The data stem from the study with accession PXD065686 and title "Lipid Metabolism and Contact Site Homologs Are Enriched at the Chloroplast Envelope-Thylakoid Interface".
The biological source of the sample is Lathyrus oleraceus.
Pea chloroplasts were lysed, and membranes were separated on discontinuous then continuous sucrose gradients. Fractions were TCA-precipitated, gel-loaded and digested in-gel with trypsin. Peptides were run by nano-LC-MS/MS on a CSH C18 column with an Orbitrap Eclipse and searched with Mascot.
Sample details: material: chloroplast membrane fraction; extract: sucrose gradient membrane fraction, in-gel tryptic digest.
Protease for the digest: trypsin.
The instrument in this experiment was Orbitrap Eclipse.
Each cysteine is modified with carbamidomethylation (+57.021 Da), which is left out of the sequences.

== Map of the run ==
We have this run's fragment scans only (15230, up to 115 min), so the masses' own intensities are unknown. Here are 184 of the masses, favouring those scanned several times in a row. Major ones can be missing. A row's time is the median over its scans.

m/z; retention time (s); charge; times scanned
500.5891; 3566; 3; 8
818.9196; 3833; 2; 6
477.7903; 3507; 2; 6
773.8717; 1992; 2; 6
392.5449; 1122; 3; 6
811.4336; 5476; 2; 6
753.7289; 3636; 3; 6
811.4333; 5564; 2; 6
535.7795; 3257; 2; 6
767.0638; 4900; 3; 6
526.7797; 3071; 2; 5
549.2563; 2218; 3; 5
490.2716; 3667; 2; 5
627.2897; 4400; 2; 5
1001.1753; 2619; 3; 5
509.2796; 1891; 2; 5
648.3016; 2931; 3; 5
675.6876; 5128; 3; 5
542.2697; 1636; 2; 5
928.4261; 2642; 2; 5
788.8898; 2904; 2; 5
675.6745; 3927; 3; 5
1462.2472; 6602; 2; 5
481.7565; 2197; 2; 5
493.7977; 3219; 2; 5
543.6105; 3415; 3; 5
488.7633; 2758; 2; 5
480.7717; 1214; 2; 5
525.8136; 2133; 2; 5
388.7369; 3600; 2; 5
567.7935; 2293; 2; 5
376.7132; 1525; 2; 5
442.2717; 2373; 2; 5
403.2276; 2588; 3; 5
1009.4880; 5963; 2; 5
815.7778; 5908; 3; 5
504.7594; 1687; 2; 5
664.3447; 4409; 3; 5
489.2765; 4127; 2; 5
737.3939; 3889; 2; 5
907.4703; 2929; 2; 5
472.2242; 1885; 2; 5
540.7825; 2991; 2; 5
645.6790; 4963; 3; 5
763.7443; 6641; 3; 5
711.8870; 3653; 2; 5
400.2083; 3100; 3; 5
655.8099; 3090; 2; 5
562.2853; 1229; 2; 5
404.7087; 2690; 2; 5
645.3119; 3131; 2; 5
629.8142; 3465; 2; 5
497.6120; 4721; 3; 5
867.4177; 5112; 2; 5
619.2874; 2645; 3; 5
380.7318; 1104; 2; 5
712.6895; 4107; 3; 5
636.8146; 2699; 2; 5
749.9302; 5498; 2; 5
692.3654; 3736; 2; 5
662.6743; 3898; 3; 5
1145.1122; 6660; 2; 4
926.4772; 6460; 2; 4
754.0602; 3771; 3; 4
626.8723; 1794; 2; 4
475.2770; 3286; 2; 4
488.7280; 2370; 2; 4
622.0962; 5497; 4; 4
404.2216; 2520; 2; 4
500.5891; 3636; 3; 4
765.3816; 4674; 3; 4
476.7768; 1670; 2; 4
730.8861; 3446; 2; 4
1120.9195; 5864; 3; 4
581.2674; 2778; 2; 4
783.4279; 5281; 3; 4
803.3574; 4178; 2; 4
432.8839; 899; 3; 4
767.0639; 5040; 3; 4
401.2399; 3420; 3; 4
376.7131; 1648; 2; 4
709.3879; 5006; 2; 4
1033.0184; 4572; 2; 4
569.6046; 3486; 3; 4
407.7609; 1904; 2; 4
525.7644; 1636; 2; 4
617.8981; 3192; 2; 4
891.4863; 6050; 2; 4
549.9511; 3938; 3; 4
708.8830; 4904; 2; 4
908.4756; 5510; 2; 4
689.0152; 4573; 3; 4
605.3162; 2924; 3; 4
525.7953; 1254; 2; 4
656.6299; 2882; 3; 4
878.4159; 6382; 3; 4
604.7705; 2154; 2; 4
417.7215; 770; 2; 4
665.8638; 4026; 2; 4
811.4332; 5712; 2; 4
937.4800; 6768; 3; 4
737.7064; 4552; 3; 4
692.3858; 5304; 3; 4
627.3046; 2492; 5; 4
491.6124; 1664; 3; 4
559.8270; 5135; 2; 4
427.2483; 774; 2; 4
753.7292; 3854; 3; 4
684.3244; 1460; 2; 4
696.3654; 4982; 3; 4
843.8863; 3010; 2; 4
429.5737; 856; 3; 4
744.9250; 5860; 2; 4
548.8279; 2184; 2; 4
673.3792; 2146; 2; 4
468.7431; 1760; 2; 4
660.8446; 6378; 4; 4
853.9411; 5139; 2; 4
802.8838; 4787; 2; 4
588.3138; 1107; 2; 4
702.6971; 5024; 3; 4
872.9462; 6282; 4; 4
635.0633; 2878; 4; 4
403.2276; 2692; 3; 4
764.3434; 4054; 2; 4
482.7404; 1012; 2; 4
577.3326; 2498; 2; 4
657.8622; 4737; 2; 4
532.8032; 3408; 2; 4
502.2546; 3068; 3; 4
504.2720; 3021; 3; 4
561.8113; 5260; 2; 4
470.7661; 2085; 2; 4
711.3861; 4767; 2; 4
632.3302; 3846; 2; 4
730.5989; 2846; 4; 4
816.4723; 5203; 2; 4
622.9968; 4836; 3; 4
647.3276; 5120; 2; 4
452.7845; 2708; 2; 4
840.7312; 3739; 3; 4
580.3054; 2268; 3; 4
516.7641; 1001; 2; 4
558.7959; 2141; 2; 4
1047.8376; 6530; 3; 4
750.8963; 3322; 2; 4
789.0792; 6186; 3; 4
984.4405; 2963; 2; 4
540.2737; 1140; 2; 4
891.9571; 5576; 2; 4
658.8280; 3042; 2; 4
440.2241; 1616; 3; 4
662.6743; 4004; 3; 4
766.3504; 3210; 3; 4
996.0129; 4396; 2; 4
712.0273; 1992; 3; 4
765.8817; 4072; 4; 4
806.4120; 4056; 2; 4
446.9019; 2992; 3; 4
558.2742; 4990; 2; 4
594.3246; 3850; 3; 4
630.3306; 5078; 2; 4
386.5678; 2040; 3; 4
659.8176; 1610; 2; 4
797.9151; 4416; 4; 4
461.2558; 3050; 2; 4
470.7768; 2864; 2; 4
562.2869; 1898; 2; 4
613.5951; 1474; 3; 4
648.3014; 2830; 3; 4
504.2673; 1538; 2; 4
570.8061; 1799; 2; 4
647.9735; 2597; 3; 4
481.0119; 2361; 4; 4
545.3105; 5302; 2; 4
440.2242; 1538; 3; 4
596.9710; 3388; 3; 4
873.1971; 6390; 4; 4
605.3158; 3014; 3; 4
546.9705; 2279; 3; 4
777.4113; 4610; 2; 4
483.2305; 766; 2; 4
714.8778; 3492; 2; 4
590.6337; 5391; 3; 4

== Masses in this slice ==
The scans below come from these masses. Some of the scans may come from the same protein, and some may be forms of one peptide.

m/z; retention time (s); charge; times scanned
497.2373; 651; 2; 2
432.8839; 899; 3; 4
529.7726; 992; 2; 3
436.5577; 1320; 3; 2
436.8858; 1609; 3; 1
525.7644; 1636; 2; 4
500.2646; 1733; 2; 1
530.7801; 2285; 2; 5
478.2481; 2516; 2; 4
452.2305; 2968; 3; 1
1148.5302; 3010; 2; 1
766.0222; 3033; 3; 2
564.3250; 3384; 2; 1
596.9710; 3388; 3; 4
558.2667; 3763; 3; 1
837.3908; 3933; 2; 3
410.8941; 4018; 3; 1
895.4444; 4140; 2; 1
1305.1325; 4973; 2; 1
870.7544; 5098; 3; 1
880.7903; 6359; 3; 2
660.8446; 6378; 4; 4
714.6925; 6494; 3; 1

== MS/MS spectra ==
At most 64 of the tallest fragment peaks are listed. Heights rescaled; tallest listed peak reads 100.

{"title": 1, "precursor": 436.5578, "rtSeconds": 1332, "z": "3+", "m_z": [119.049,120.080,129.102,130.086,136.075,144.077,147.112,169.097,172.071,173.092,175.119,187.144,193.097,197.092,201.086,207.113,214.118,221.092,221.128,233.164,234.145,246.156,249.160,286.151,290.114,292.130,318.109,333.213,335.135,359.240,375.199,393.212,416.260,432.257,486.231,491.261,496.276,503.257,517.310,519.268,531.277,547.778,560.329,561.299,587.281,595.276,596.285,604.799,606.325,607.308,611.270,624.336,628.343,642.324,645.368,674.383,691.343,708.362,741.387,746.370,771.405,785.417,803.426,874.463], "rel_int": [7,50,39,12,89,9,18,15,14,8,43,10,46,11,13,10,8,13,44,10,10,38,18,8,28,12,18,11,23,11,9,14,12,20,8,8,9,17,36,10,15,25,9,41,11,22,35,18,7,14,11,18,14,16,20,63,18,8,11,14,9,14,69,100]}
Shortlist:
1. VNGYAEIEREK (very high)
Protein: ATP synthase subunit b, chloroplastic (atpF, P08214)
Fragment matches:
129.102  y1-H2O
130.086  y1-NH3
136.075  imm Y
147.112  y1
197.092  b2-NH3
214.118  b2
292.130  internal GYA
335.135  internal NGY
393.212  y6-H2O²⁺
432.257  y3
519.268  y8²⁺
547.778  y9²⁺
561.299  y4
596.285  y10-NH3²⁺
604.799  y10²⁺
674.383  y5
785.417  y6-H2O
803.426  y6
874.463  y7

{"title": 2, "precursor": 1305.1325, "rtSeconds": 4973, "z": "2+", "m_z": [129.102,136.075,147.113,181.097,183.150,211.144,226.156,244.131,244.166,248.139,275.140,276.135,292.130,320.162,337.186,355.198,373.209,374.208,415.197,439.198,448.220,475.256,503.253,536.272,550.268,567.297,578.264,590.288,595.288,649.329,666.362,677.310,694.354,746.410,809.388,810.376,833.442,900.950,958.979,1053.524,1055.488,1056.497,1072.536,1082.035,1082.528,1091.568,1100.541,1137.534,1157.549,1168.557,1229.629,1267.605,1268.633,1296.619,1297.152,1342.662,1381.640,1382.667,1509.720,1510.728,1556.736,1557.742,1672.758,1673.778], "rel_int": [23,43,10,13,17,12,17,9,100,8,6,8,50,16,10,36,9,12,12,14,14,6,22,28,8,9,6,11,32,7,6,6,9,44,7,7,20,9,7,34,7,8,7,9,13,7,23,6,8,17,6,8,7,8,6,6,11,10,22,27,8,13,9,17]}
Shortlist:
1. GVYQFVDKYGANVDGYSPIYEPK (very high)
Protein: Photosystem II 10 kDa polypeptide, chloroplastic (KIW84_010153, A0A9D5BDU1)
Fragment matches:
129.102  a2
136.075  imm Y
147.113  y1
183.150  internal PI-CO
211.144  internal PI
226.156  y2-H2O
244.131  internal DK
244.166  y2
248.139  internal QF-CO
276.135  internal QF
292.130  internal YQ
320.162  b3
355.198  y3-H2O
373.209  y3
374.208  internal PIY
439.198  internal YQF
448.220  b4
503.253  internal PIYE
536.272  y4
567.297  a5
578.264  b5-NH3
595.288  b5
666.362  a6
694.354  b6
746.410  y6
809.388  b7
833.442  y7
900.950  y16²⁺
1053.524  y9
1072.536  y19-H2O²⁺
1082.528  b9-H2O
1100.541  b9
1157.549  b10
1168.557  y10
1267.605  y11
1296.619  precursor-NH3²⁺
1342.662  b12
1509.720  y14
1510.728  y14 isotope
1556.736  b14
1557.742  b14 isotope

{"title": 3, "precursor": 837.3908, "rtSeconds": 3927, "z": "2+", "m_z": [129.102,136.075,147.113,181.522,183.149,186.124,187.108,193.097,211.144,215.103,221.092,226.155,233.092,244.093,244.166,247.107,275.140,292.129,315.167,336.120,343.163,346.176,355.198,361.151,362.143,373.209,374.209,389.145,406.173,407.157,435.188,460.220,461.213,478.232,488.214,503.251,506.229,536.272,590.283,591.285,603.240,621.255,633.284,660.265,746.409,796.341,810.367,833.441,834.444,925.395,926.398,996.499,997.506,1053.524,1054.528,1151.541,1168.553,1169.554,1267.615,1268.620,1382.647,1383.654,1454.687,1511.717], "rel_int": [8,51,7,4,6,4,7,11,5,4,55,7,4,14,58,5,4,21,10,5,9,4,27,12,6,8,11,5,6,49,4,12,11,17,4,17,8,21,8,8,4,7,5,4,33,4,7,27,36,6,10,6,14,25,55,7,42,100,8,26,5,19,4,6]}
Relative to scan 2, the neutral mass is about 935.48 Da lighter. The peaks in common include scan 2's y2, y3, y4, y6, y7, y9, y10 and y11. Moved by the same mass: that scan's b14 to 621.255 (b6 here).
Shortlist:
1. YGAN(deam)VDGYSPIYEPK (very high)
Protein: Photosystem II 10 kDa polypeptide, chloroplastic (KIW84_010153, A0A9D5BDU1)
Fragment matches:
129.102  y1-H2O
136.075  imm Y
147.113  y1
183.149  internal PI-CO
187.108  internal N(deam)V-CO
193.097  a2
211.144  internal PI
215.103  internal N(deam)V
221.092  b2
226.155  y2-H2O
244.093  internal GAN(deam)
244.166  y2
292.129  b3
336.120  internal DGY
343.163  internal GAN(deam)V
355.198  y3-H2O
373.209  y3
374.209  internal PIY
389.145  b4-H2O
407.157  b4
435.188  internal VDGY
478.232  a5
488.214  b5-H2O
503.251  internal PIYE
506.229  b5
536.272  y4
603.240  b6-H2O
621.255  b6
660.265  b7-H2O
746.409  y6
833.441  y7
996.499  y8
1053.524  y9
1168.553  y10
1267.615  y11
1382.647  y12

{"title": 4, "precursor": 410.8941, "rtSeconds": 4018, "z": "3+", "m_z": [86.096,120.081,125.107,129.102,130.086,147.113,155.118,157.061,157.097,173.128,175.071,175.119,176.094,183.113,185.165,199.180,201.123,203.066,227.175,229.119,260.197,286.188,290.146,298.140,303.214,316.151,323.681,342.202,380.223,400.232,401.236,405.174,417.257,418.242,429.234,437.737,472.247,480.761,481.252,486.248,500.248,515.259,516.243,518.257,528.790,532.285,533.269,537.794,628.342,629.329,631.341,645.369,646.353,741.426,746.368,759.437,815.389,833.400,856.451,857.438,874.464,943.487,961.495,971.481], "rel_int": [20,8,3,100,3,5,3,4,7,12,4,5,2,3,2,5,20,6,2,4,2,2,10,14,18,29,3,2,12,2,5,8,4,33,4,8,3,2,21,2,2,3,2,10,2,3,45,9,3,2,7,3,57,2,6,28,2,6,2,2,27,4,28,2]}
Shortlist:
1. GVLSDLLDN(deam)RK (very high)
Protein: ATP synthase subunit b, chloroplastic (atpF, P08214)
Fragment matches:
86.096  imm L/I
129.102  a2
130.086  y1-NH3
147.113  y1
157.097  b2
173.128  internal LS-CO
175.071  internal SD-CO
183.113  internal LS-H2O
199.180  internal LL-CO
201.123  internal LS
203.066  internal SD
227.175  internal LL
229.119  internal DL
286.188  y2-NH3
298.140  internal LSD-H2O
303.214  y2
316.151  internal LSD
323.681  y5²⁺
342.202  internal DLL
380.223  y6²⁺
400.232  y3-H2O
418.242  y3
429.234  internal LSDL
437.737  y7²⁺
481.252  y8²⁺
500.248  internal LDN(deam)R
515.259  y4-H2O
516.243  y4-NH3
528.790  y9-H2O²⁺
533.269  y4
537.794  y9²⁺
628.342  y5-H2O
629.329  y5-NH3
646.353  y5
741.426  y6-H2O
759.437  y6
856.451  y7-H2O
857.438  y7-NH3
874.464  y7
943.487  y8-H2O
961.495  y8

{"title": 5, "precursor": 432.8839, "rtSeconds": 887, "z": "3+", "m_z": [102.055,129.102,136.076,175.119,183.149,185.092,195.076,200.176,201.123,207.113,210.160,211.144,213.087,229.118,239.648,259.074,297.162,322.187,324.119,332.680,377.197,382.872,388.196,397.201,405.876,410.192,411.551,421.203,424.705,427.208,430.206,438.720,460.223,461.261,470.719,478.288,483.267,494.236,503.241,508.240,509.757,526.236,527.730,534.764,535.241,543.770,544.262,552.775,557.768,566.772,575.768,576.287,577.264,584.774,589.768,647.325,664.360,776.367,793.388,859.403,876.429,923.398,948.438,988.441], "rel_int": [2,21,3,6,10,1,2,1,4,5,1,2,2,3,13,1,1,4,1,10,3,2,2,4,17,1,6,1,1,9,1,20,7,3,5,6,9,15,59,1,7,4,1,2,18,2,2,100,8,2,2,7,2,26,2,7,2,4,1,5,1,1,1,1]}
Shortlist:
1. KVEM(ox)EADRFR (very high)
Protein: ATP synthase subunit b, chloroplastic (atpF, P08214)
Fragment matches:
102.055  imm E
175.119  y1
200.176  a2
210.160  b2-H2O
211.144  b2-NH3
239.648  y3²⁺
297.162  y4²⁺
322.187  y2
332.680  y5²⁺
388.196  y6-H2O²⁺
397.201  y6²⁺
411.551  precursor-CH4SO³⁺
427.208  precursor-NH3³⁺
438.720  y7-CH4SO²⁺
461.261  y3-NH3
470.719  y7²⁺
478.288  y3
503.241  y8-CH4SO²⁺
526.236  y8-H2O²⁺
535.241  y8²⁺
552.775  y9-CH4SO²⁺
575.768  y9-H2O²⁺
576.287  y4-NH3
584.774  y9²⁺
647.325  y5-NH3
776.367  y6-NH3
793.388  y6
876.429  y7-CH4SO
923.398  y7-NH3

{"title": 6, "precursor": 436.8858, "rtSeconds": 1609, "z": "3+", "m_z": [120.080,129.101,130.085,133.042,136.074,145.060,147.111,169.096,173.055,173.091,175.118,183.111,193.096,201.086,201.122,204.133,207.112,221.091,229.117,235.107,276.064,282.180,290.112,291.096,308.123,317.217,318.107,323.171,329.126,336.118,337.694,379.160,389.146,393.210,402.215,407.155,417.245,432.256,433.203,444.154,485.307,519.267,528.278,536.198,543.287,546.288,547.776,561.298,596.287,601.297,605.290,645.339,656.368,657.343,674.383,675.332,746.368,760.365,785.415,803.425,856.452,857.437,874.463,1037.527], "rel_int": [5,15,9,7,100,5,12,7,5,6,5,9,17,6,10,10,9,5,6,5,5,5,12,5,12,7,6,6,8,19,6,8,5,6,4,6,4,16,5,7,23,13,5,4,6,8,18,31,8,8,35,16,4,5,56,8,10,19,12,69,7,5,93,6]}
Relative to scan 1, the neutral mass is about 0.98 Da heavier. Shared peaks include scan 1's y1, y3, y4, y5, y6, y7, y8²⁺ and y9²⁺. Moved by the same mass, divided by the ion's charge: scan 1's y10²⁺ to 605.290.
Shortlist:
1. VN(deam)GYAEIEREK (very high)
Protein: ATP synthase subunit b, chloroplastic (atpF, P08214)
Fragment matches:
129.101  y1-H2O
130.085  y1-NH3
136.074  imm Y
145.060  internal N(deam)G-CO
147.111  y1
173.055  internal N(deam)G
173.091  internal AE-CO
193.096  internal GY-CO
201.086  internal AE
207.112  internal YA-CO
221.091  internal GY
235.107  internal YA
336.118  internal N(deam)GY
337.694  y5²⁺
393.210  y6-H2O²⁺
402.215  y6²⁺
407.155  internal N(deam)GYA
432.256  y3
519.267  y8²⁺
528.278  internal EIER
543.287  y4-H2O
547.776  y9²⁺
561.298  y4
596.287  y10-H2O²⁺
605.290  y10²⁺
656.368  y5-H2O
674.383  y5
785.415  y6-H2O
803.425  y6
856.452  y7-H2O
857.437  y7-NH3
874.463  y7
1037.527  y8

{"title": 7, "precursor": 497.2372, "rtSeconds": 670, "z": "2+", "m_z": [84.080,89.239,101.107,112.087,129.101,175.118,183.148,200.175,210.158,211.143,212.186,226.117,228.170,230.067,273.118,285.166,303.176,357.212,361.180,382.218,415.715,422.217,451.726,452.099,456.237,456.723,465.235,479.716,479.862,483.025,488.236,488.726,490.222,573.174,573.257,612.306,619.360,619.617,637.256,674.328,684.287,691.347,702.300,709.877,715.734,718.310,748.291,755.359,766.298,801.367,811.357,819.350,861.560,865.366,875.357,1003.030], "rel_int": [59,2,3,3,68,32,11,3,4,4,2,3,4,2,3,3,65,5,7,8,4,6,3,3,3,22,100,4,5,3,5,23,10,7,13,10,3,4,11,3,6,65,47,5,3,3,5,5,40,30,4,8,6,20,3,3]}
Shortlist:
1. KVEM(ox)EADR (very high)
Protein: ATP synthase subunit b, chloroplastic (atpF, P08214)
Fragment matches:
84.080  imm K-NH3
101.107  a1
112.087  imm R-NH3
175.118  y1
200.175  a2
210.158  b2-H2O
211.143  b2-NH3
228.170  b2
273.118  y2-NH3
357.212  b3
361.180  y3
465.235  precursor-CH4SO²⁺
490.222  y4
573.257  y5-CH4SO
637.256  y5
702.300  y6-CH4SO
748.291  y6-H2O
766.298  y6
801.367  y7-CH4SO
819.350  b7
865.366  y7

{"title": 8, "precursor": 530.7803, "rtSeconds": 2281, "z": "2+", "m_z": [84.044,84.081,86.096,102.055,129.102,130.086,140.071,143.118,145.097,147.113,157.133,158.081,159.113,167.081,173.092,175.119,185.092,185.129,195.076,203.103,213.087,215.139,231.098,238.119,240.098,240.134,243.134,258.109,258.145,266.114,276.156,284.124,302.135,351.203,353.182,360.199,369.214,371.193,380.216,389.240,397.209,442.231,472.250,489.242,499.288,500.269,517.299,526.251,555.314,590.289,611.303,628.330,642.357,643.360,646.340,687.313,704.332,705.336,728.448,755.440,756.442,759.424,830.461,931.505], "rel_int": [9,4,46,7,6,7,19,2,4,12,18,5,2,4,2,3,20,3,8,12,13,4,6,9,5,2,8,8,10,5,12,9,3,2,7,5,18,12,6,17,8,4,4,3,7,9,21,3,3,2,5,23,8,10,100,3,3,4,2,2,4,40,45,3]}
Shortlist:
1. ETAIEQLEK (very high)
Protein: ATP synthase subunit b, chloroplastic (atpF, P08214)
Fragment matches:
84.044  imm E-H2O
84.081  imm K-NH3
86.096  imm L/I
102.055  a1
129.102  y1-H2O
130.086  y1-NH3
145.097  internal TA-CO
147.113  y1
157.133  internal AI-CO
173.092  internal TA
185.129  internal AI
203.103  a2
213.087  b2-H2O
215.139  internal IE-CO
231.098  b2
240.098  internal EQ-H2O
243.134  internal IE
258.109  internal EQ
258.145  y2-H2O
276.156  y2
284.124  b3-H2O
302.135  b3
353.182  internal IEQ-H2O
371.193  internal IEQ
380.216  y6²⁺
389.240  y3
397.209  b4-H2O
442.231  internal AIEQ
499.288  y4-H2O
500.269  y4-NH3
517.299  y4
526.251  b5-H2O
628.330  y5-H2O
646.340  y5
759.424  y6
830.461  y7
931.505  y8
Further peaks fit a co-eluting peptide: RLDSIGLENTEANR (3+), giving y1 175.119, y3 360.199, b4 472.250, y4 489.242, y5 590.289, b6 642.357, y6 704.332, b7 755.440

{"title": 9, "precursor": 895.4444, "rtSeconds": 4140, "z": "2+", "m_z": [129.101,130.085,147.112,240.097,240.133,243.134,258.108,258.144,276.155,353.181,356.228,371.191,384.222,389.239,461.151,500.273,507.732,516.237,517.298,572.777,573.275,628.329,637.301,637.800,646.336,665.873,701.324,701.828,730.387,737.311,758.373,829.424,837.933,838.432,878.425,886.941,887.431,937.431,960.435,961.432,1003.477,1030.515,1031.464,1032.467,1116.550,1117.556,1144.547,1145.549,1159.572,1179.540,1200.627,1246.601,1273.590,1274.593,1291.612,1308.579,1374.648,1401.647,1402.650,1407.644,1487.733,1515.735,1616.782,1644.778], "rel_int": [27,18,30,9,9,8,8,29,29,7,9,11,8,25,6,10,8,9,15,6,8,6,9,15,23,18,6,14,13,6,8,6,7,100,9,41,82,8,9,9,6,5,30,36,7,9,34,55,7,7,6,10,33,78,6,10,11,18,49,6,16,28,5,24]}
Compared with scan 8, this peptide measures about 729.33 Da heavier. The peaks in common include that scan's y1, y2, y3, y4 and y5. Moved by the same mass: scan 8's b2 to 960.435 (b8 here), b3 to 1031.464 (b9 here).
Shortlist:
1. N(deam)SEELRETAIEQLEK (high)
Protein: ATP synthase subunit b, chloroplastic (atpF, P08214)
Fragment matches:
129.101  y1-H2O
130.085  y1-NH3
147.112  y1
258.144  y2-H2O
276.155  y2
353.181  internal IEQ-H2O
371.191  internal IEQ
389.239  y3
461.151  b4
500.273  y4-NH3
516.237  b9²⁺
517.298  y4
572.777  b10²⁺
573.275  b10²⁺ isotope
628.329  y5-H2O
637.301  b11²⁺
646.336  y5
701.324  b12²⁺
829.424  y14-NH3²⁺
837.933  y14²⁺
960.435  b8
961.432  b8 isotope
1031.464  b9
1032.467  b9 isotope
1116.550  a10
1144.547  b10
1273.590  b11
1401.647  b12

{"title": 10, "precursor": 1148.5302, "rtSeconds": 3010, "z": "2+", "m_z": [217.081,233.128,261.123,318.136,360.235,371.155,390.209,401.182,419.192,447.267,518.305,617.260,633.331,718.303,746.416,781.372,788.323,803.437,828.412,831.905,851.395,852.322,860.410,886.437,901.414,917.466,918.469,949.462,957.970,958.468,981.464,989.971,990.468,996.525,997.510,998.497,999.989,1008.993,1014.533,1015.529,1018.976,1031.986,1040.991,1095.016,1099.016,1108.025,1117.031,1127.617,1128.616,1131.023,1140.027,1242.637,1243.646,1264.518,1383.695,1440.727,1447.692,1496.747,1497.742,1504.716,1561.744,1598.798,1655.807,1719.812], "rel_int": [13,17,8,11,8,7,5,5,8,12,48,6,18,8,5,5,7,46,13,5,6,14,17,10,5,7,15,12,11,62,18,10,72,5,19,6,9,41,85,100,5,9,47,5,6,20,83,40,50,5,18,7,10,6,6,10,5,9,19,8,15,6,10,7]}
Shortlist:
1. TDTPYGTGGGM(ox)DLPNGLDASGRK (very high)
Protein: Photosystem II 10 kDa polypeptide, chloroplastic (KIW84_010153, A0A9D5BDU1)
Fragment matches:
217.081  b2
360.235  y3
419.192  internal TPYG
447.267  y4
518.305  y5
617.260  b6-H2O
633.331  y6
718.303  b7-H2O
746.416  y7
803.437  y8
851.395  y18-NH3²⁺
957.970  y20-CH4SO²⁺
981.464  y20-NH3²⁺
989.971  y20²⁺
996.525  y10-H2O
997.510  y10-NH3
1014.533  y10
1015.529  y10 isotope
1031.986  y21-NH3²⁺
1127.617  y11
1128.616  y11 isotope
1242.637  y12
1243.646  y12 isotope
1264.518  b13-H2O
1496.747  y16-CH4SO

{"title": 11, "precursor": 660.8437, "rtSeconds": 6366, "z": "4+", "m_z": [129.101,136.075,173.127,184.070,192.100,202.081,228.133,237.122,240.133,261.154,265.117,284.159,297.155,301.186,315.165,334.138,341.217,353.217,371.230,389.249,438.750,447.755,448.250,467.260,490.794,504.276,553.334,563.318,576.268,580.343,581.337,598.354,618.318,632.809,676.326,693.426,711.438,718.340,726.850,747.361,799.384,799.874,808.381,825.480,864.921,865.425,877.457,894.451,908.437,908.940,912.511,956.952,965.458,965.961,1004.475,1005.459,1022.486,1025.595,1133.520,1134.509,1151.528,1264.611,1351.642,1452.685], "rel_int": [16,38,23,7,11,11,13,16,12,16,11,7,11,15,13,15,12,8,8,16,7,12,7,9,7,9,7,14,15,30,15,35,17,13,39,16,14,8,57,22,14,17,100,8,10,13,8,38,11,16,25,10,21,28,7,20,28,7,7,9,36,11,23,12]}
Shortlist:
1. EKLNLINSIYTSLEQFENDKNK (very high)
Protein: ATP synthase subunit b, chloroplastic (atpF, P08214)
Fragment matches:
129.101  y1-H2O
136.075  imm Y
184.070  internal NS-H2O
202.081  internal NS
228.133  internal LN
237.122  internal YT-CO
240.133  b2-H2O
261.154  y2
265.117  internal YT
297.155  internal INS-H2O
315.165  internal INS
341.217  internal LNL
353.217  b3-H2O
371.230  b3
389.249  y3
447.755  b8-H2O²⁺
448.250  b8-NH3²⁺
467.260  b4-H2O
504.276  y4
576.268  y9²⁺
580.343  b5-H2O
598.354  b5
618.318  y5
632.809  y10²⁺
676.326  y11²⁺
693.426  b6-H2O
711.438  b6
718.340  y12-NH3²⁺
726.850  y12²⁺
747.361  y6
799.874  y13-NH3²⁺
808.381  y13²⁺
825.480  b7
864.921  y14²⁺
865.425  y14²⁺ isotope
908.437  y15²⁺
908.940  y15²⁺ isotope
912.511  b8
956.952  y16-NH3²⁺
965.458  y16²⁺
965.961  y16²⁺ isotope
1004.475  y8-H2O
1005.459  y8-NH3
1022.486  y8
1025.595  b9
1133.520  y9-H2O
1134.509  y9-NH3
1151.528  y9
1264.611  y10
1351.642  y11
1452.685  y12

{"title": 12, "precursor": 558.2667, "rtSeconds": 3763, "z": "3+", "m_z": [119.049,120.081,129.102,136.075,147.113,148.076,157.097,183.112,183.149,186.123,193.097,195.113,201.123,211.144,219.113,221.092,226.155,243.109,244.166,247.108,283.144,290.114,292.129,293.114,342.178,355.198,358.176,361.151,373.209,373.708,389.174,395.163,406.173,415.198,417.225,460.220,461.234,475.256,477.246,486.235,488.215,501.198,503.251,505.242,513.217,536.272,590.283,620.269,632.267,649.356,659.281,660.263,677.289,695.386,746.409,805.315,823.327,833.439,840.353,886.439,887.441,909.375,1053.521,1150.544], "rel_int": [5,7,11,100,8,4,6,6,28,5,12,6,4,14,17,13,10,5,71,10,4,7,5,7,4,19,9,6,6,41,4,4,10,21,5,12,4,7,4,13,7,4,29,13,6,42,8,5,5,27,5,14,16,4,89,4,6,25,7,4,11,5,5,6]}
Against scan 3, the neutral mass is about 0.99 Da lighter. Recurring here: that scan's b3, y1, y2, y3, y4, y6, y7 and y9. Shifted by that mass: scan 3's b4 to 406.173, b5 to 505.242, b6 to 620.269.
Shortlist:
1. YGANVDGYSPIYEPK (very high)
Protein: Photosystem II 10 kDa polypeptide, chloroplastic (KIW84_010153, A0A9D5BDU1)
Fragment matches:
129.102  y1-H2O
136.075  imm Y
147.113  y1
183.149  internal PI-CO
193.097  a2
211.144  internal PI
221.092  b2
226.155  y2-H2O
243.109  internal GAN
244.166  y2
292.129  b3
293.114  internal YE
342.178  internal GANV
355.198  y3-H2O
373.209  y3
373.708  y6²⁺
406.173  b4
417.225  y7²⁺
477.246  a5
488.215  b5-NH3
503.251  internal PIYE
505.242  b5
536.272  y4
620.269  b6
649.356  y5
659.281  b7-H2O
660.263  b7-NH3
677.289  b7
746.409  y6
823.327  b8-NH3
833.439  y7
840.353  b8
909.375  b9-H2O
1053.521  y9
1150.544  y10-H2O

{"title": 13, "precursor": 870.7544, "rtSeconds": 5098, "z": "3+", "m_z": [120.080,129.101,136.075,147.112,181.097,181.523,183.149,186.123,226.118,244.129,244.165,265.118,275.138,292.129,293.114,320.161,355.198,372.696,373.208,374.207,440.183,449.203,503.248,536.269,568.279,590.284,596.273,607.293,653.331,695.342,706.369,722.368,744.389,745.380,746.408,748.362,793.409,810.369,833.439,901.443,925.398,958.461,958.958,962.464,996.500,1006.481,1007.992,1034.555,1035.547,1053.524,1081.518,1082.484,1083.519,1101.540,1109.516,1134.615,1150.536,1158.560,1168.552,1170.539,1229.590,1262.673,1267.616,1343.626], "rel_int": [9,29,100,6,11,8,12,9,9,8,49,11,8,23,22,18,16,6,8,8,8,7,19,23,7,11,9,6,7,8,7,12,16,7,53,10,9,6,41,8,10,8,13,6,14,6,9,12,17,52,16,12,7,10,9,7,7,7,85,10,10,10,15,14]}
Compared with scan 2, the neutral mass is about 0.99 Da heavier. Recurring here: scan 2's y2, y3, y4, y6, y7, y9, y10 and y11. Shifted by that mass: scan 2's b4 to 449.203, b5 to 596.273, b6 to 695.342, b7 to 810.369, b9 to 1101.540.
Shortlist:
1. GVYQ(deam)FVDKYGANVDGYSPIYEPK (very high)
Protein: Photosystem II 10 kDa polypeptide, chloroplastic (KIW84_010153, A0A9D5BDU1)
Fragment matches:
120.080  imm F
129.101  a2
136.075  imm Y
147.112  y1
244.129  internal DK
244.165  y2
265.118  internal YQ(deam)-CO
292.129  internal YGA
293.114  internal YQ(deam)
320.161  b3
355.198  y3-H2O
373.208  y3
374.207  internal PIY
440.183  internal YQ(deam)F
449.203  b4
503.248  internal PIYE
536.269  y4
568.279  a5
596.273  b5
695.342  b6
746.408  y6
810.369  b7
833.439  y7
958.461  y17²⁺
958.958  y17²⁺ isotope
996.500  y8
1007.992  y18²⁺
1053.524  y9
1081.518  y19²⁺
1083.519  b9-H2O
1101.540  b9
1150.536  y10-H2O
1158.560  b10
1168.552  y10
1229.590  b11
1267.616  y11
1343.626  b12

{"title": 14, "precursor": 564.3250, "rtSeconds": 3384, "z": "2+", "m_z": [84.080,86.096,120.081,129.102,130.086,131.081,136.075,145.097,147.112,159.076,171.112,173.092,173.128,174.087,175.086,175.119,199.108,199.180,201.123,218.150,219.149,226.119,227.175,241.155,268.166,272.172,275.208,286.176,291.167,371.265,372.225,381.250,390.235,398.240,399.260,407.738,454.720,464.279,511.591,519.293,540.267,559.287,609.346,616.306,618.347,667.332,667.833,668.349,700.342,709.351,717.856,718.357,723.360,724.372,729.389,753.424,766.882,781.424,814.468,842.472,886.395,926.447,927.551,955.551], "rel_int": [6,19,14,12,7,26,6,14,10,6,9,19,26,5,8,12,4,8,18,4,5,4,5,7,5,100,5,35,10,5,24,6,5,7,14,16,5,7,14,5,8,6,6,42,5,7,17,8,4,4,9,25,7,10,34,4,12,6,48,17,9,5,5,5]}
Shortlist:
1. TALLLGATDPR (very high)
Protein: Magnesium-chelatase subunit ChlD, chloroplastic (CHLD, O22437)
Fragment matches:
86.096  imm L/I
145.097  a2
173.092  b2
175.119  y1
268.166  b3-H2O
272.172  y2
286.176  b3
371.265  a4
381.250  b4-H2O
399.260  b4
559.287  y5
616.306  y6
729.389  y7
842.472  y8
955.551  y9

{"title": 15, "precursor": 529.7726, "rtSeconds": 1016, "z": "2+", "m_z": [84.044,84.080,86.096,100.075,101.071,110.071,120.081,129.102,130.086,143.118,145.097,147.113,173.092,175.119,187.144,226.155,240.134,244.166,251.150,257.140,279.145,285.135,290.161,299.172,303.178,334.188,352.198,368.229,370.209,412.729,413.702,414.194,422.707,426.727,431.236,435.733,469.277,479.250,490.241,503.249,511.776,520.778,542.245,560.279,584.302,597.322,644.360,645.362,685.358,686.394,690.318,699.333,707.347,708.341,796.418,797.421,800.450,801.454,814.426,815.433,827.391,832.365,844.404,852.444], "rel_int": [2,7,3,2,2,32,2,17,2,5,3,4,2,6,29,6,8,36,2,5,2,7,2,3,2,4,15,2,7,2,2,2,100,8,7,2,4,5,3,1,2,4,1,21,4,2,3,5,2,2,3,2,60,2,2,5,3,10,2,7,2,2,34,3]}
Shortlist:
1. TIHFEQQR (very high)
Protein: ATP synthase subunit b, chloroplastic (atpF, P08214)
Fragment matches:
84.044  imm E-H2O
86.096  imm L/I
101.071  imm Q
110.071  imm H
120.081  imm F
175.119  y1
187.144  a2
251.150  internal IH
257.140  internal HF-CO
285.135  internal HF
303.178  y2
334.188  b3-H2O
352.198  b3
413.702  y6-H2O²⁺
414.194  y6-NH3²⁺
422.707  y6²⁺
431.236  y3
479.250  y7²⁺
560.279  y4
690.318  y5-NH3
707.347  y5
844.404  y6

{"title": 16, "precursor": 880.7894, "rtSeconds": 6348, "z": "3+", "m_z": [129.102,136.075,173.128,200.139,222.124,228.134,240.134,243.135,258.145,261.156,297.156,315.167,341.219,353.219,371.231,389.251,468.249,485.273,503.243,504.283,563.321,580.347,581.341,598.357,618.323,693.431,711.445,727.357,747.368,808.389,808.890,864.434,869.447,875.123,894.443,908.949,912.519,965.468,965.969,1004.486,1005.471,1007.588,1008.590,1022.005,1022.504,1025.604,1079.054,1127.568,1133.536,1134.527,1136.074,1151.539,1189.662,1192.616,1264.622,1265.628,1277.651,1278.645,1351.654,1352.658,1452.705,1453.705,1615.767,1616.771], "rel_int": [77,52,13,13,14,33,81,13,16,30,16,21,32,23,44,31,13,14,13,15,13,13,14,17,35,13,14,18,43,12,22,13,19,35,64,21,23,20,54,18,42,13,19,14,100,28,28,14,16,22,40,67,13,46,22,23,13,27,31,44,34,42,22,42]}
The same neutral mass as scan 11, at another charge and at about the same time. Shared peaks include scan 11's y6, y8, y9, y10, y11, y12, y13²⁺ and y16²⁺.
Shortlist:
1. EKLNLINSIYTSLEQFENDKNK (very high)
Protein: ATP synthase subunit b, chloroplastic (atpF, P08214)
Fragment matches:
129.102  y1-H2O
136.075  imm Y
200.139  internal LN-CO
228.134  internal LN
240.134  b2-H2O
243.135  internal LE
258.145  b2
261.156  y2
297.156  internal INS-H2O
315.167  internal INS
341.219  internal LNL
353.219  b3-H2O
371.231  b3
389.251  y3
468.249  b4-NH3
485.273  b4
503.243  y8-NH3²⁺
504.283  y4
580.347  b5-H2O
598.357  b5
618.323  y5
693.431  b6-H2O
711.445  b6
747.368  y6
808.389  y13²⁺
808.890  y13²⁺ isotope
875.123  precursor-NH3³⁺
894.443  y7
912.519  b8
965.468  y16²⁺
1004.486  y8-H2O
1005.471  y8-NH3
1007.588  b9-H2O
1008.590  b9-NH3
1022.005  y17²⁺
1022.504  y8
1025.604  b9
1133.536  y9-H2O
1151.539  y9
1264.622  y10
1265.628  y10 isotope
1351.654  y11
1352.658  y11 isotope
1452.705  y12
1453.705  y12 isotope
1615.767  y13
1616.771  y13 isotope

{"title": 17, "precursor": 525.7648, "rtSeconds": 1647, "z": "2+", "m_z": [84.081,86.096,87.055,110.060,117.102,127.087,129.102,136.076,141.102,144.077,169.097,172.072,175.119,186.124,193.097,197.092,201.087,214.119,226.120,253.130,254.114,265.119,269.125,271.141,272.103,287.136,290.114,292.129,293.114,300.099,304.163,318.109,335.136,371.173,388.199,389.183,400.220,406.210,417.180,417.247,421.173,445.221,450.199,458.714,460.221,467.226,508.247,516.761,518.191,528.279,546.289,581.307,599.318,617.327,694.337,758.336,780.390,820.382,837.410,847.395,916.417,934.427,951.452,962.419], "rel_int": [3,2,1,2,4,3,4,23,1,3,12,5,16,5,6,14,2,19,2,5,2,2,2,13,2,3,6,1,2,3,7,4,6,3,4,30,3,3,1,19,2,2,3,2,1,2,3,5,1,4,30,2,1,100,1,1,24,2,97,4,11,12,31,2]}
Relative to scan 1, this peptide measures about 257.14 Da lighter. Recurring here: scan 1's b2. Shifted by that mass: that scan's y3 to 175.119 (y1 here), y4 to 304.163 (y2 here), y5 to 417.247 (y3 here), y6 to 546.289 (y4 here), y7 to 617.327 (y5 here).
Shortlist:
1. VNGYAEIER (very high)
Protein: ATP synthase subunit b, chloroplastic (atpF, P08214)
Fragment matches:
86.096  imm L/I
87.055  imm N
136.076  imm Y
144.077  internal NG-CO
172.072  internal NG
175.119  y1
186.124  a2
197.092  b2-NH3
201.087  internal AE
214.119  b2
253.130  b3-H2O
254.114  b3-NH3
271.141  b3
287.136  y2-NH3
292.129  internal GYA
304.163  y2
335.136  internal NGY
400.220  y3-NH3
417.180  b4-NH3
417.247  y3
421.173  internal GYAE
467.226  y8-H2O²⁺
516.761  precursor-H2O²⁺
528.279  y4-H2O
546.289  y4
599.318  y5-H2O
617.327  y5
780.390  y6
820.382  y7-NH3
837.410  y7
934.427  y8-NH3
951.452  y8

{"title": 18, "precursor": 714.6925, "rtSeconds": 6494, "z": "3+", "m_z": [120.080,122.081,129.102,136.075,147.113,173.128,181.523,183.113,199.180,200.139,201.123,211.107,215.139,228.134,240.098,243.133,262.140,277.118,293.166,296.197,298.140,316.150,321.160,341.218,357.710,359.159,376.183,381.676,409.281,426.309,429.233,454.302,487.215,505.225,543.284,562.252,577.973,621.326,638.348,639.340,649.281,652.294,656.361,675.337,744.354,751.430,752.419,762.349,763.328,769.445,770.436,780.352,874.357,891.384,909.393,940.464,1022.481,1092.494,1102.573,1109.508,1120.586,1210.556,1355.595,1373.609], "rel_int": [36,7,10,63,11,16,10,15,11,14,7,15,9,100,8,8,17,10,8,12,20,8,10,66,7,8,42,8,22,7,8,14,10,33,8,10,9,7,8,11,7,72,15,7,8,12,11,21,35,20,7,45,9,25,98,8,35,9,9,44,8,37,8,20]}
Shortlist:
1. LNLIN(deam)SIYTSLEQFENDK (high)
Protein: ATP synthase subunit b, chloroplastic (atpF, P08214)
Fragment matches:
120.080  imm F
129.102  y1-H2O
136.075  imm Y
147.113  y1
173.128  internal SI-CO
183.113  internal SI-H2O
200.139  a2
201.123  internal SI
211.107  b2-NH3
215.139  internal LE-CO
228.134  b2
243.133  internal LE
262.140  y2
277.118  internal FE
298.140  internal IN(deam)S-H2O
316.150  internal IN(deam)S
341.218  b3
359.159  y3-NH3
376.183  y3
381.676  y6-H2O²⁺
426.309  a4
429.233  internal LIN(deam)S
454.302  b4
487.215  y4-H2O
505.225  y4
638.348  b6-H2O
639.340  b6-NH3
652.294  y5
656.361  b6
751.430  b7-H2O
752.419  b7-NH3
762.349  y6-H2O
763.328  y6-NH3
769.445  b7
780.352  y6
891.384  y7-H2O
909.393  y7
1022.481  y8
1092.494  y9-NH3
1102.573  b10-H2O
1109.508  y9
1120.586  b10
1210.556  y10
1373.609  y11

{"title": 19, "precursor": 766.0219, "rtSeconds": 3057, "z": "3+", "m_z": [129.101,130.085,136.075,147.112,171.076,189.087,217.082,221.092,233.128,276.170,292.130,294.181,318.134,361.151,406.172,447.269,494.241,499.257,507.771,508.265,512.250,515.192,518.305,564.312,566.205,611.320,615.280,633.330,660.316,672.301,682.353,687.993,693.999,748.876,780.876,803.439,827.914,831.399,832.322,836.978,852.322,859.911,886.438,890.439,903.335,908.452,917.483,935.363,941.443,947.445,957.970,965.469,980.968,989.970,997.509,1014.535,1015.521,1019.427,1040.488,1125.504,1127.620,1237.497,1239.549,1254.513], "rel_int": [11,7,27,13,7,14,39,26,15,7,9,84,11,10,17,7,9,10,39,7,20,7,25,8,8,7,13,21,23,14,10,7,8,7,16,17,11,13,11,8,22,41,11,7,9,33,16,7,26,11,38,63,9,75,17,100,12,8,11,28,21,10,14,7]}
The same neutral mass as scan 10, in a different charge state. Shared peaks include scan 10's b2, y4, y5, y6, y8, y10, y11 and y20²⁺.
Shortlist:
1. TDTPYGTGGGM(ox)DLPNGLDASGRK (very high)
Protein: Photosystem II 10 kDa polypeptide, chloroplastic (KIW84_010153, A0A9D5BDU1)
Fragment matches:
129.101  y1-H2O
130.085  y1-NH3
136.075  imm Y
147.112  y1
189.087  a2
217.082  b2
221.092  internal YG
318.134  b3
447.269  y4
499.257  y10-NH3²⁺
507.771  y10²⁺
518.305  y5
564.312  y11²⁺
633.330  y6
660.316  y20³⁺
693.999  y21³⁺
748.876  y16-CH4SO²⁺
780.876  y16²⁺
803.439  y8
827.914  y18-CH4SO²⁺
831.399  y17²⁺
859.911  y18²⁺
917.483  y9
941.443  y19²⁺
957.970  y20-CH4SO²⁺
980.968  y20-H2O²⁺
989.970  y20²⁺
997.509  y10-NH3
1014.535  y10
1040.488  y21²⁺
1127.620  y11

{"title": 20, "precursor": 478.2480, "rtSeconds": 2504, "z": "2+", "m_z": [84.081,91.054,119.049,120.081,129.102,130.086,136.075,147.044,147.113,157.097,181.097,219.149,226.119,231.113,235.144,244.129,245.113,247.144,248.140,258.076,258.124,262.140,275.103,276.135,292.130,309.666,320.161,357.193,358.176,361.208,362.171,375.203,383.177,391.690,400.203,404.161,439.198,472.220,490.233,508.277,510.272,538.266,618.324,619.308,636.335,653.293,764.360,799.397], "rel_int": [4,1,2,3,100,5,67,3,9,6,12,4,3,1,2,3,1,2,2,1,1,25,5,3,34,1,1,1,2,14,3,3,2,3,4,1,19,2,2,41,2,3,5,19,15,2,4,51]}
Shortlist:
1. GVYQFVDK (very high)
Protein: Photosystem II 10 kDa polypeptide, chloroplastic (KIW84_010153, A0A9D5BDU1)
Fragment matches:
84.081  imm K-NH3
120.081  imm F
129.102  a2
130.086  y1-NH3
136.075  imm Y
147.113  y1
157.097  b2
219.149  internal FV-CO
244.129  y2-H2O
245.113  y2-NH3
247.144  internal FV
248.140  internal QF-CO
262.140  y2
276.135  internal QF
292.130  internal YQ
309.666  y5-H2O²⁺
320.161  b3
361.208  y3
362.171  internal FVD
375.203  internal QFV
391.690  y6-NH3²⁺
400.203  y6²⁺
439.198  internal YQF
490.233  internal QFVD
508.277  y4
538.266  internal VYQF
618.324  y5-H2O
619.308  y5-NH3
636.335  y5
799.397  y6

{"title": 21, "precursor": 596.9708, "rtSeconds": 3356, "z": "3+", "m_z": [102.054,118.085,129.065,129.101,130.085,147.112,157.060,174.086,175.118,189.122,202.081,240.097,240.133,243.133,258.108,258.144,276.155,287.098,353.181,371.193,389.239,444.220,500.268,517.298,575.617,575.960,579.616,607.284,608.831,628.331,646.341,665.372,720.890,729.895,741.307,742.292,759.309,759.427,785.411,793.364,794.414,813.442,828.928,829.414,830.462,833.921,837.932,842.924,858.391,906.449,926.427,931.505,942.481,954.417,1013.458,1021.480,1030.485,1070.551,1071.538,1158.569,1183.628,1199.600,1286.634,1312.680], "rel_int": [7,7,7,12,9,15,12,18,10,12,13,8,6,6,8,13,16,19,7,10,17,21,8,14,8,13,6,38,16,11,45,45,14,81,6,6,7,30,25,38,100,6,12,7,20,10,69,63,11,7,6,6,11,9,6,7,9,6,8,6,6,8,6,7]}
Compared with scan 9, this peptide measures about 0.98 Da lighter. Shared peaks include scan 9's y1, y2, y3, y4, y5 and y14²⁺. Shifted by that mass: that scan's b9 to 1030.485.
Shortlist:
1. NSEELRETAIEQLEK (very high)
Protein: ATP synthase subunit b, chloroplastic (atpF, P08214)
Fragment matches:
102.054  imm E
129.101  y1-H2O
130.085  y1-NH3
147.112  y1
174.086  a2
202.081  b2
240.097  internal EQ-H2O
243.133  internal EL
258.108  internal EQ
258.144  y2-H2O
276.155  y2
353.181  internal IEQ-H2O
371.193  internal IEQ
389.239  y3
500.268  y4-NH3
517.298  y4
608.831  y10²⁺
628.331  y5-H2O
646.341  y5
665.372  y11²⁺
720.890  y12-H2O²⁺
729.895  y12²⁺
759.427  y6
785.411  y13-H2O²⁺
794.414  y13²⁺
813.442  y7-NH3
828.928  y14-H2O²⁺
829.414  y14-NH3²⁺
830.462  y7
837.932  y14²⁺
858.391  b7
931.505  y8
1013.458  b9-NH3
1030.485  b9

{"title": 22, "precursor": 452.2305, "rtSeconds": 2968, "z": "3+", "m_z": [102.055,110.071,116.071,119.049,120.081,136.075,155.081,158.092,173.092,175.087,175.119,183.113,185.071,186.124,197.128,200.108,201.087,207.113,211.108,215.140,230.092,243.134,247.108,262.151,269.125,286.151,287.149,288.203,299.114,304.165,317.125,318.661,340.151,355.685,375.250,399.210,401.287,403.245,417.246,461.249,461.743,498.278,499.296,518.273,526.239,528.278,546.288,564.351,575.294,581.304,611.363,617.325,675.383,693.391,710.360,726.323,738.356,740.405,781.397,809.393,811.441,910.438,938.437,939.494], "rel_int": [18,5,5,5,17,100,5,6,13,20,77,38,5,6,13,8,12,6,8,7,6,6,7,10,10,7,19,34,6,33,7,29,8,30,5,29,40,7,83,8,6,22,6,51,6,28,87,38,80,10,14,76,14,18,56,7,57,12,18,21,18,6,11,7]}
Against scan 17, this peptide measures about 304.15 Da heavier. Shared peaks include that scan's y1, y2, y3, y4 and y5. Shifted by that mass: scan 17's b2 to 518.273 (b4 here), b3 to 575.294 (b5 here).
Shortlist:
1. FRVN(deam)GYAEIER (very high)
Protein: ATP synthase subunit b, chloroplastic (atpF, P08214)
Fragment matches:
102.055  imm E
120.081  imm F
136.075  imm Y
158.092  y1-NH3
173.092  internal AE-CO
175.119  y1
201.087  internal AE
215.140  internal EI-CO
243.134  internal EI
286.151  y2-H2O
287.149  b2-NH3
304.165  y2
375.250  a3
403.245  b3
417.246  y3
518.273  b4
528.278  y4-H2O
546.288  y4
575.294  b5
617.325  y5
710.360  a6
738.356  b6
781.397  a7
809.393  b7
910.438  a8
938.437  b8

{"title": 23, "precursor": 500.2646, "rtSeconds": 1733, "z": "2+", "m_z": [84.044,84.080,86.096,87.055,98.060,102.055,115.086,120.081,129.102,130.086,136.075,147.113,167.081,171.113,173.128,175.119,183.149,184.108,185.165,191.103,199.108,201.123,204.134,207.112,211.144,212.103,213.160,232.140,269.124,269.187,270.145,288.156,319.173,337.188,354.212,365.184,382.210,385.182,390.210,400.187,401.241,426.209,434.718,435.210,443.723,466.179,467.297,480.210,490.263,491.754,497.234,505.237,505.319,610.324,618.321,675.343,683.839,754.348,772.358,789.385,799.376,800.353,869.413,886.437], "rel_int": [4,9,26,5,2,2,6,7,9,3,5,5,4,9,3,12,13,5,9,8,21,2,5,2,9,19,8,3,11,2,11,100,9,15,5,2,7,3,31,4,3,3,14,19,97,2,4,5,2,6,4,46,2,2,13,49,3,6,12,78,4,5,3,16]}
Shortlist:
1. LPNGLDASGR (very high)
Protein: Photosystem II 10 kDa polypeptide, chloroplastic (KIW84_010153, A0A9D5BDU1)
Fragment matches:
86.096  imm L/I
87.055  imm N
171.113  internal GL
175.119  y1
183.149  a2
184.108  internal PN-CO
211.144  b2
212.103  internal PN
232.140  y2
269.124  internal PNG
319.173  y3
354.212  a4
365.184  b4-NH3
382.210  b4
390.210  y4
434.718  y9-H2O²⁺
435.210  y9-NH3²⁺
443.723  y9²⁺
491.754  precursor-NH3²⁺
497.234  internal PNGLD
505.237  y5
610.324  b6
618.321  y6
675.343  y7
772.358  y8-NH3
789.385  y8
869.413  y9-NH3
886.437  y9

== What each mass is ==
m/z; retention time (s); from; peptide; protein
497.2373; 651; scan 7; KVEM(ox)EADR; atpF
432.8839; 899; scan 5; KVEM(ox)EADRFR; atpF
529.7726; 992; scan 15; TIHFEQQR; atpF
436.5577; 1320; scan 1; VNGYAEIEREK; atpF
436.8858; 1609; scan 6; VN(deam)GYAEIEREK; atpF
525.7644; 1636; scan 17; VNGYAEIER; atpF
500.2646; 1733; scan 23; LPNGLDASGR; Photosystem II 10 kDa polypeptide, chloroplastic (A0A9D5BDU1)
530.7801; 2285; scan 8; ETAIEQLEK; atpF
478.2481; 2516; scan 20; GVYQFVDK; Photosystem II 10 kDa polypeptide, chloroplastic (A0A9D5BDU1)
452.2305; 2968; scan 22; FRVN(deam)GYAEIER; atpF
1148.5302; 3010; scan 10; TDTPYGTGGGM(ox)DLPNGLDASGRK; Photosystem II 10 kDa polypeptide, chloroplastic (A0A9D5BDU1)
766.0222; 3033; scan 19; TDTPYGTGGGM(ox)DLPNGLDASGRK; Photosystem II 10 kDa polypeptide, chloroplastic (A0A9D5BDU1)
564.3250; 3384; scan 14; TALLLGATDPR; CHLD
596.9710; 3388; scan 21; NSEELRETAIEQLEK; atpF
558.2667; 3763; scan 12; YGANVDGYSPIYEPK; Photosystem II 10 kDa polypeptide, chloroplastic (A0A9D5BDU1)
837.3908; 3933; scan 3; YGAN(deam)VDGYSPIYEPK; Photosystem II 10 kDa polypeptide, chloroplastic (A0A9D5BDU1)
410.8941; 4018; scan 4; GVLSDLLDN(deam)RK; atpF
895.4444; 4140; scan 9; N(deam)SEELRETAIEQLEK; atpF
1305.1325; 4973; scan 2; GVYQFVDKYGANVDGYSPIYEPK; Photosystem II 10 kDa polypeptide, chloroplastic (A0A9D5BDU1)
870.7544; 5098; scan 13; GVYQ(deam)FVDKYGANVDGYSPIYEPK; Photosystem II 10 kDa polypeptide, chloroplastic (A0A9D5BDU1)
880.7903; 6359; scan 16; EKLNLINSIYTSLEQFENDKNK; atpF
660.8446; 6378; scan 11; EKLNLINSIYTSLEQFENDKNK; atpF
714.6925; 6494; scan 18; LNLIN(deam)SIYTSLEQFENDK; atpF

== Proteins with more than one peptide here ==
- Scans 1, 4, 5, 6, 7, 8, 9, 11, 15, 16, 17, 18, 21 and 22: 11 peptides of ATP synthase subunit b, chloroplastic (atpF, P08214). These scans cover residues 36-46, 55-69 and 76-124 of its 172 residues.
- Scans 2, 3, 10, 12, 13, 19, 20 and 23: 5 peptides of Photosystem II 10 kDa polypeptide, chloroplastic (KIW84_010153, A0A9D5BDU1). These scans cover residues 45-67 and 72-94 of its 210 residues.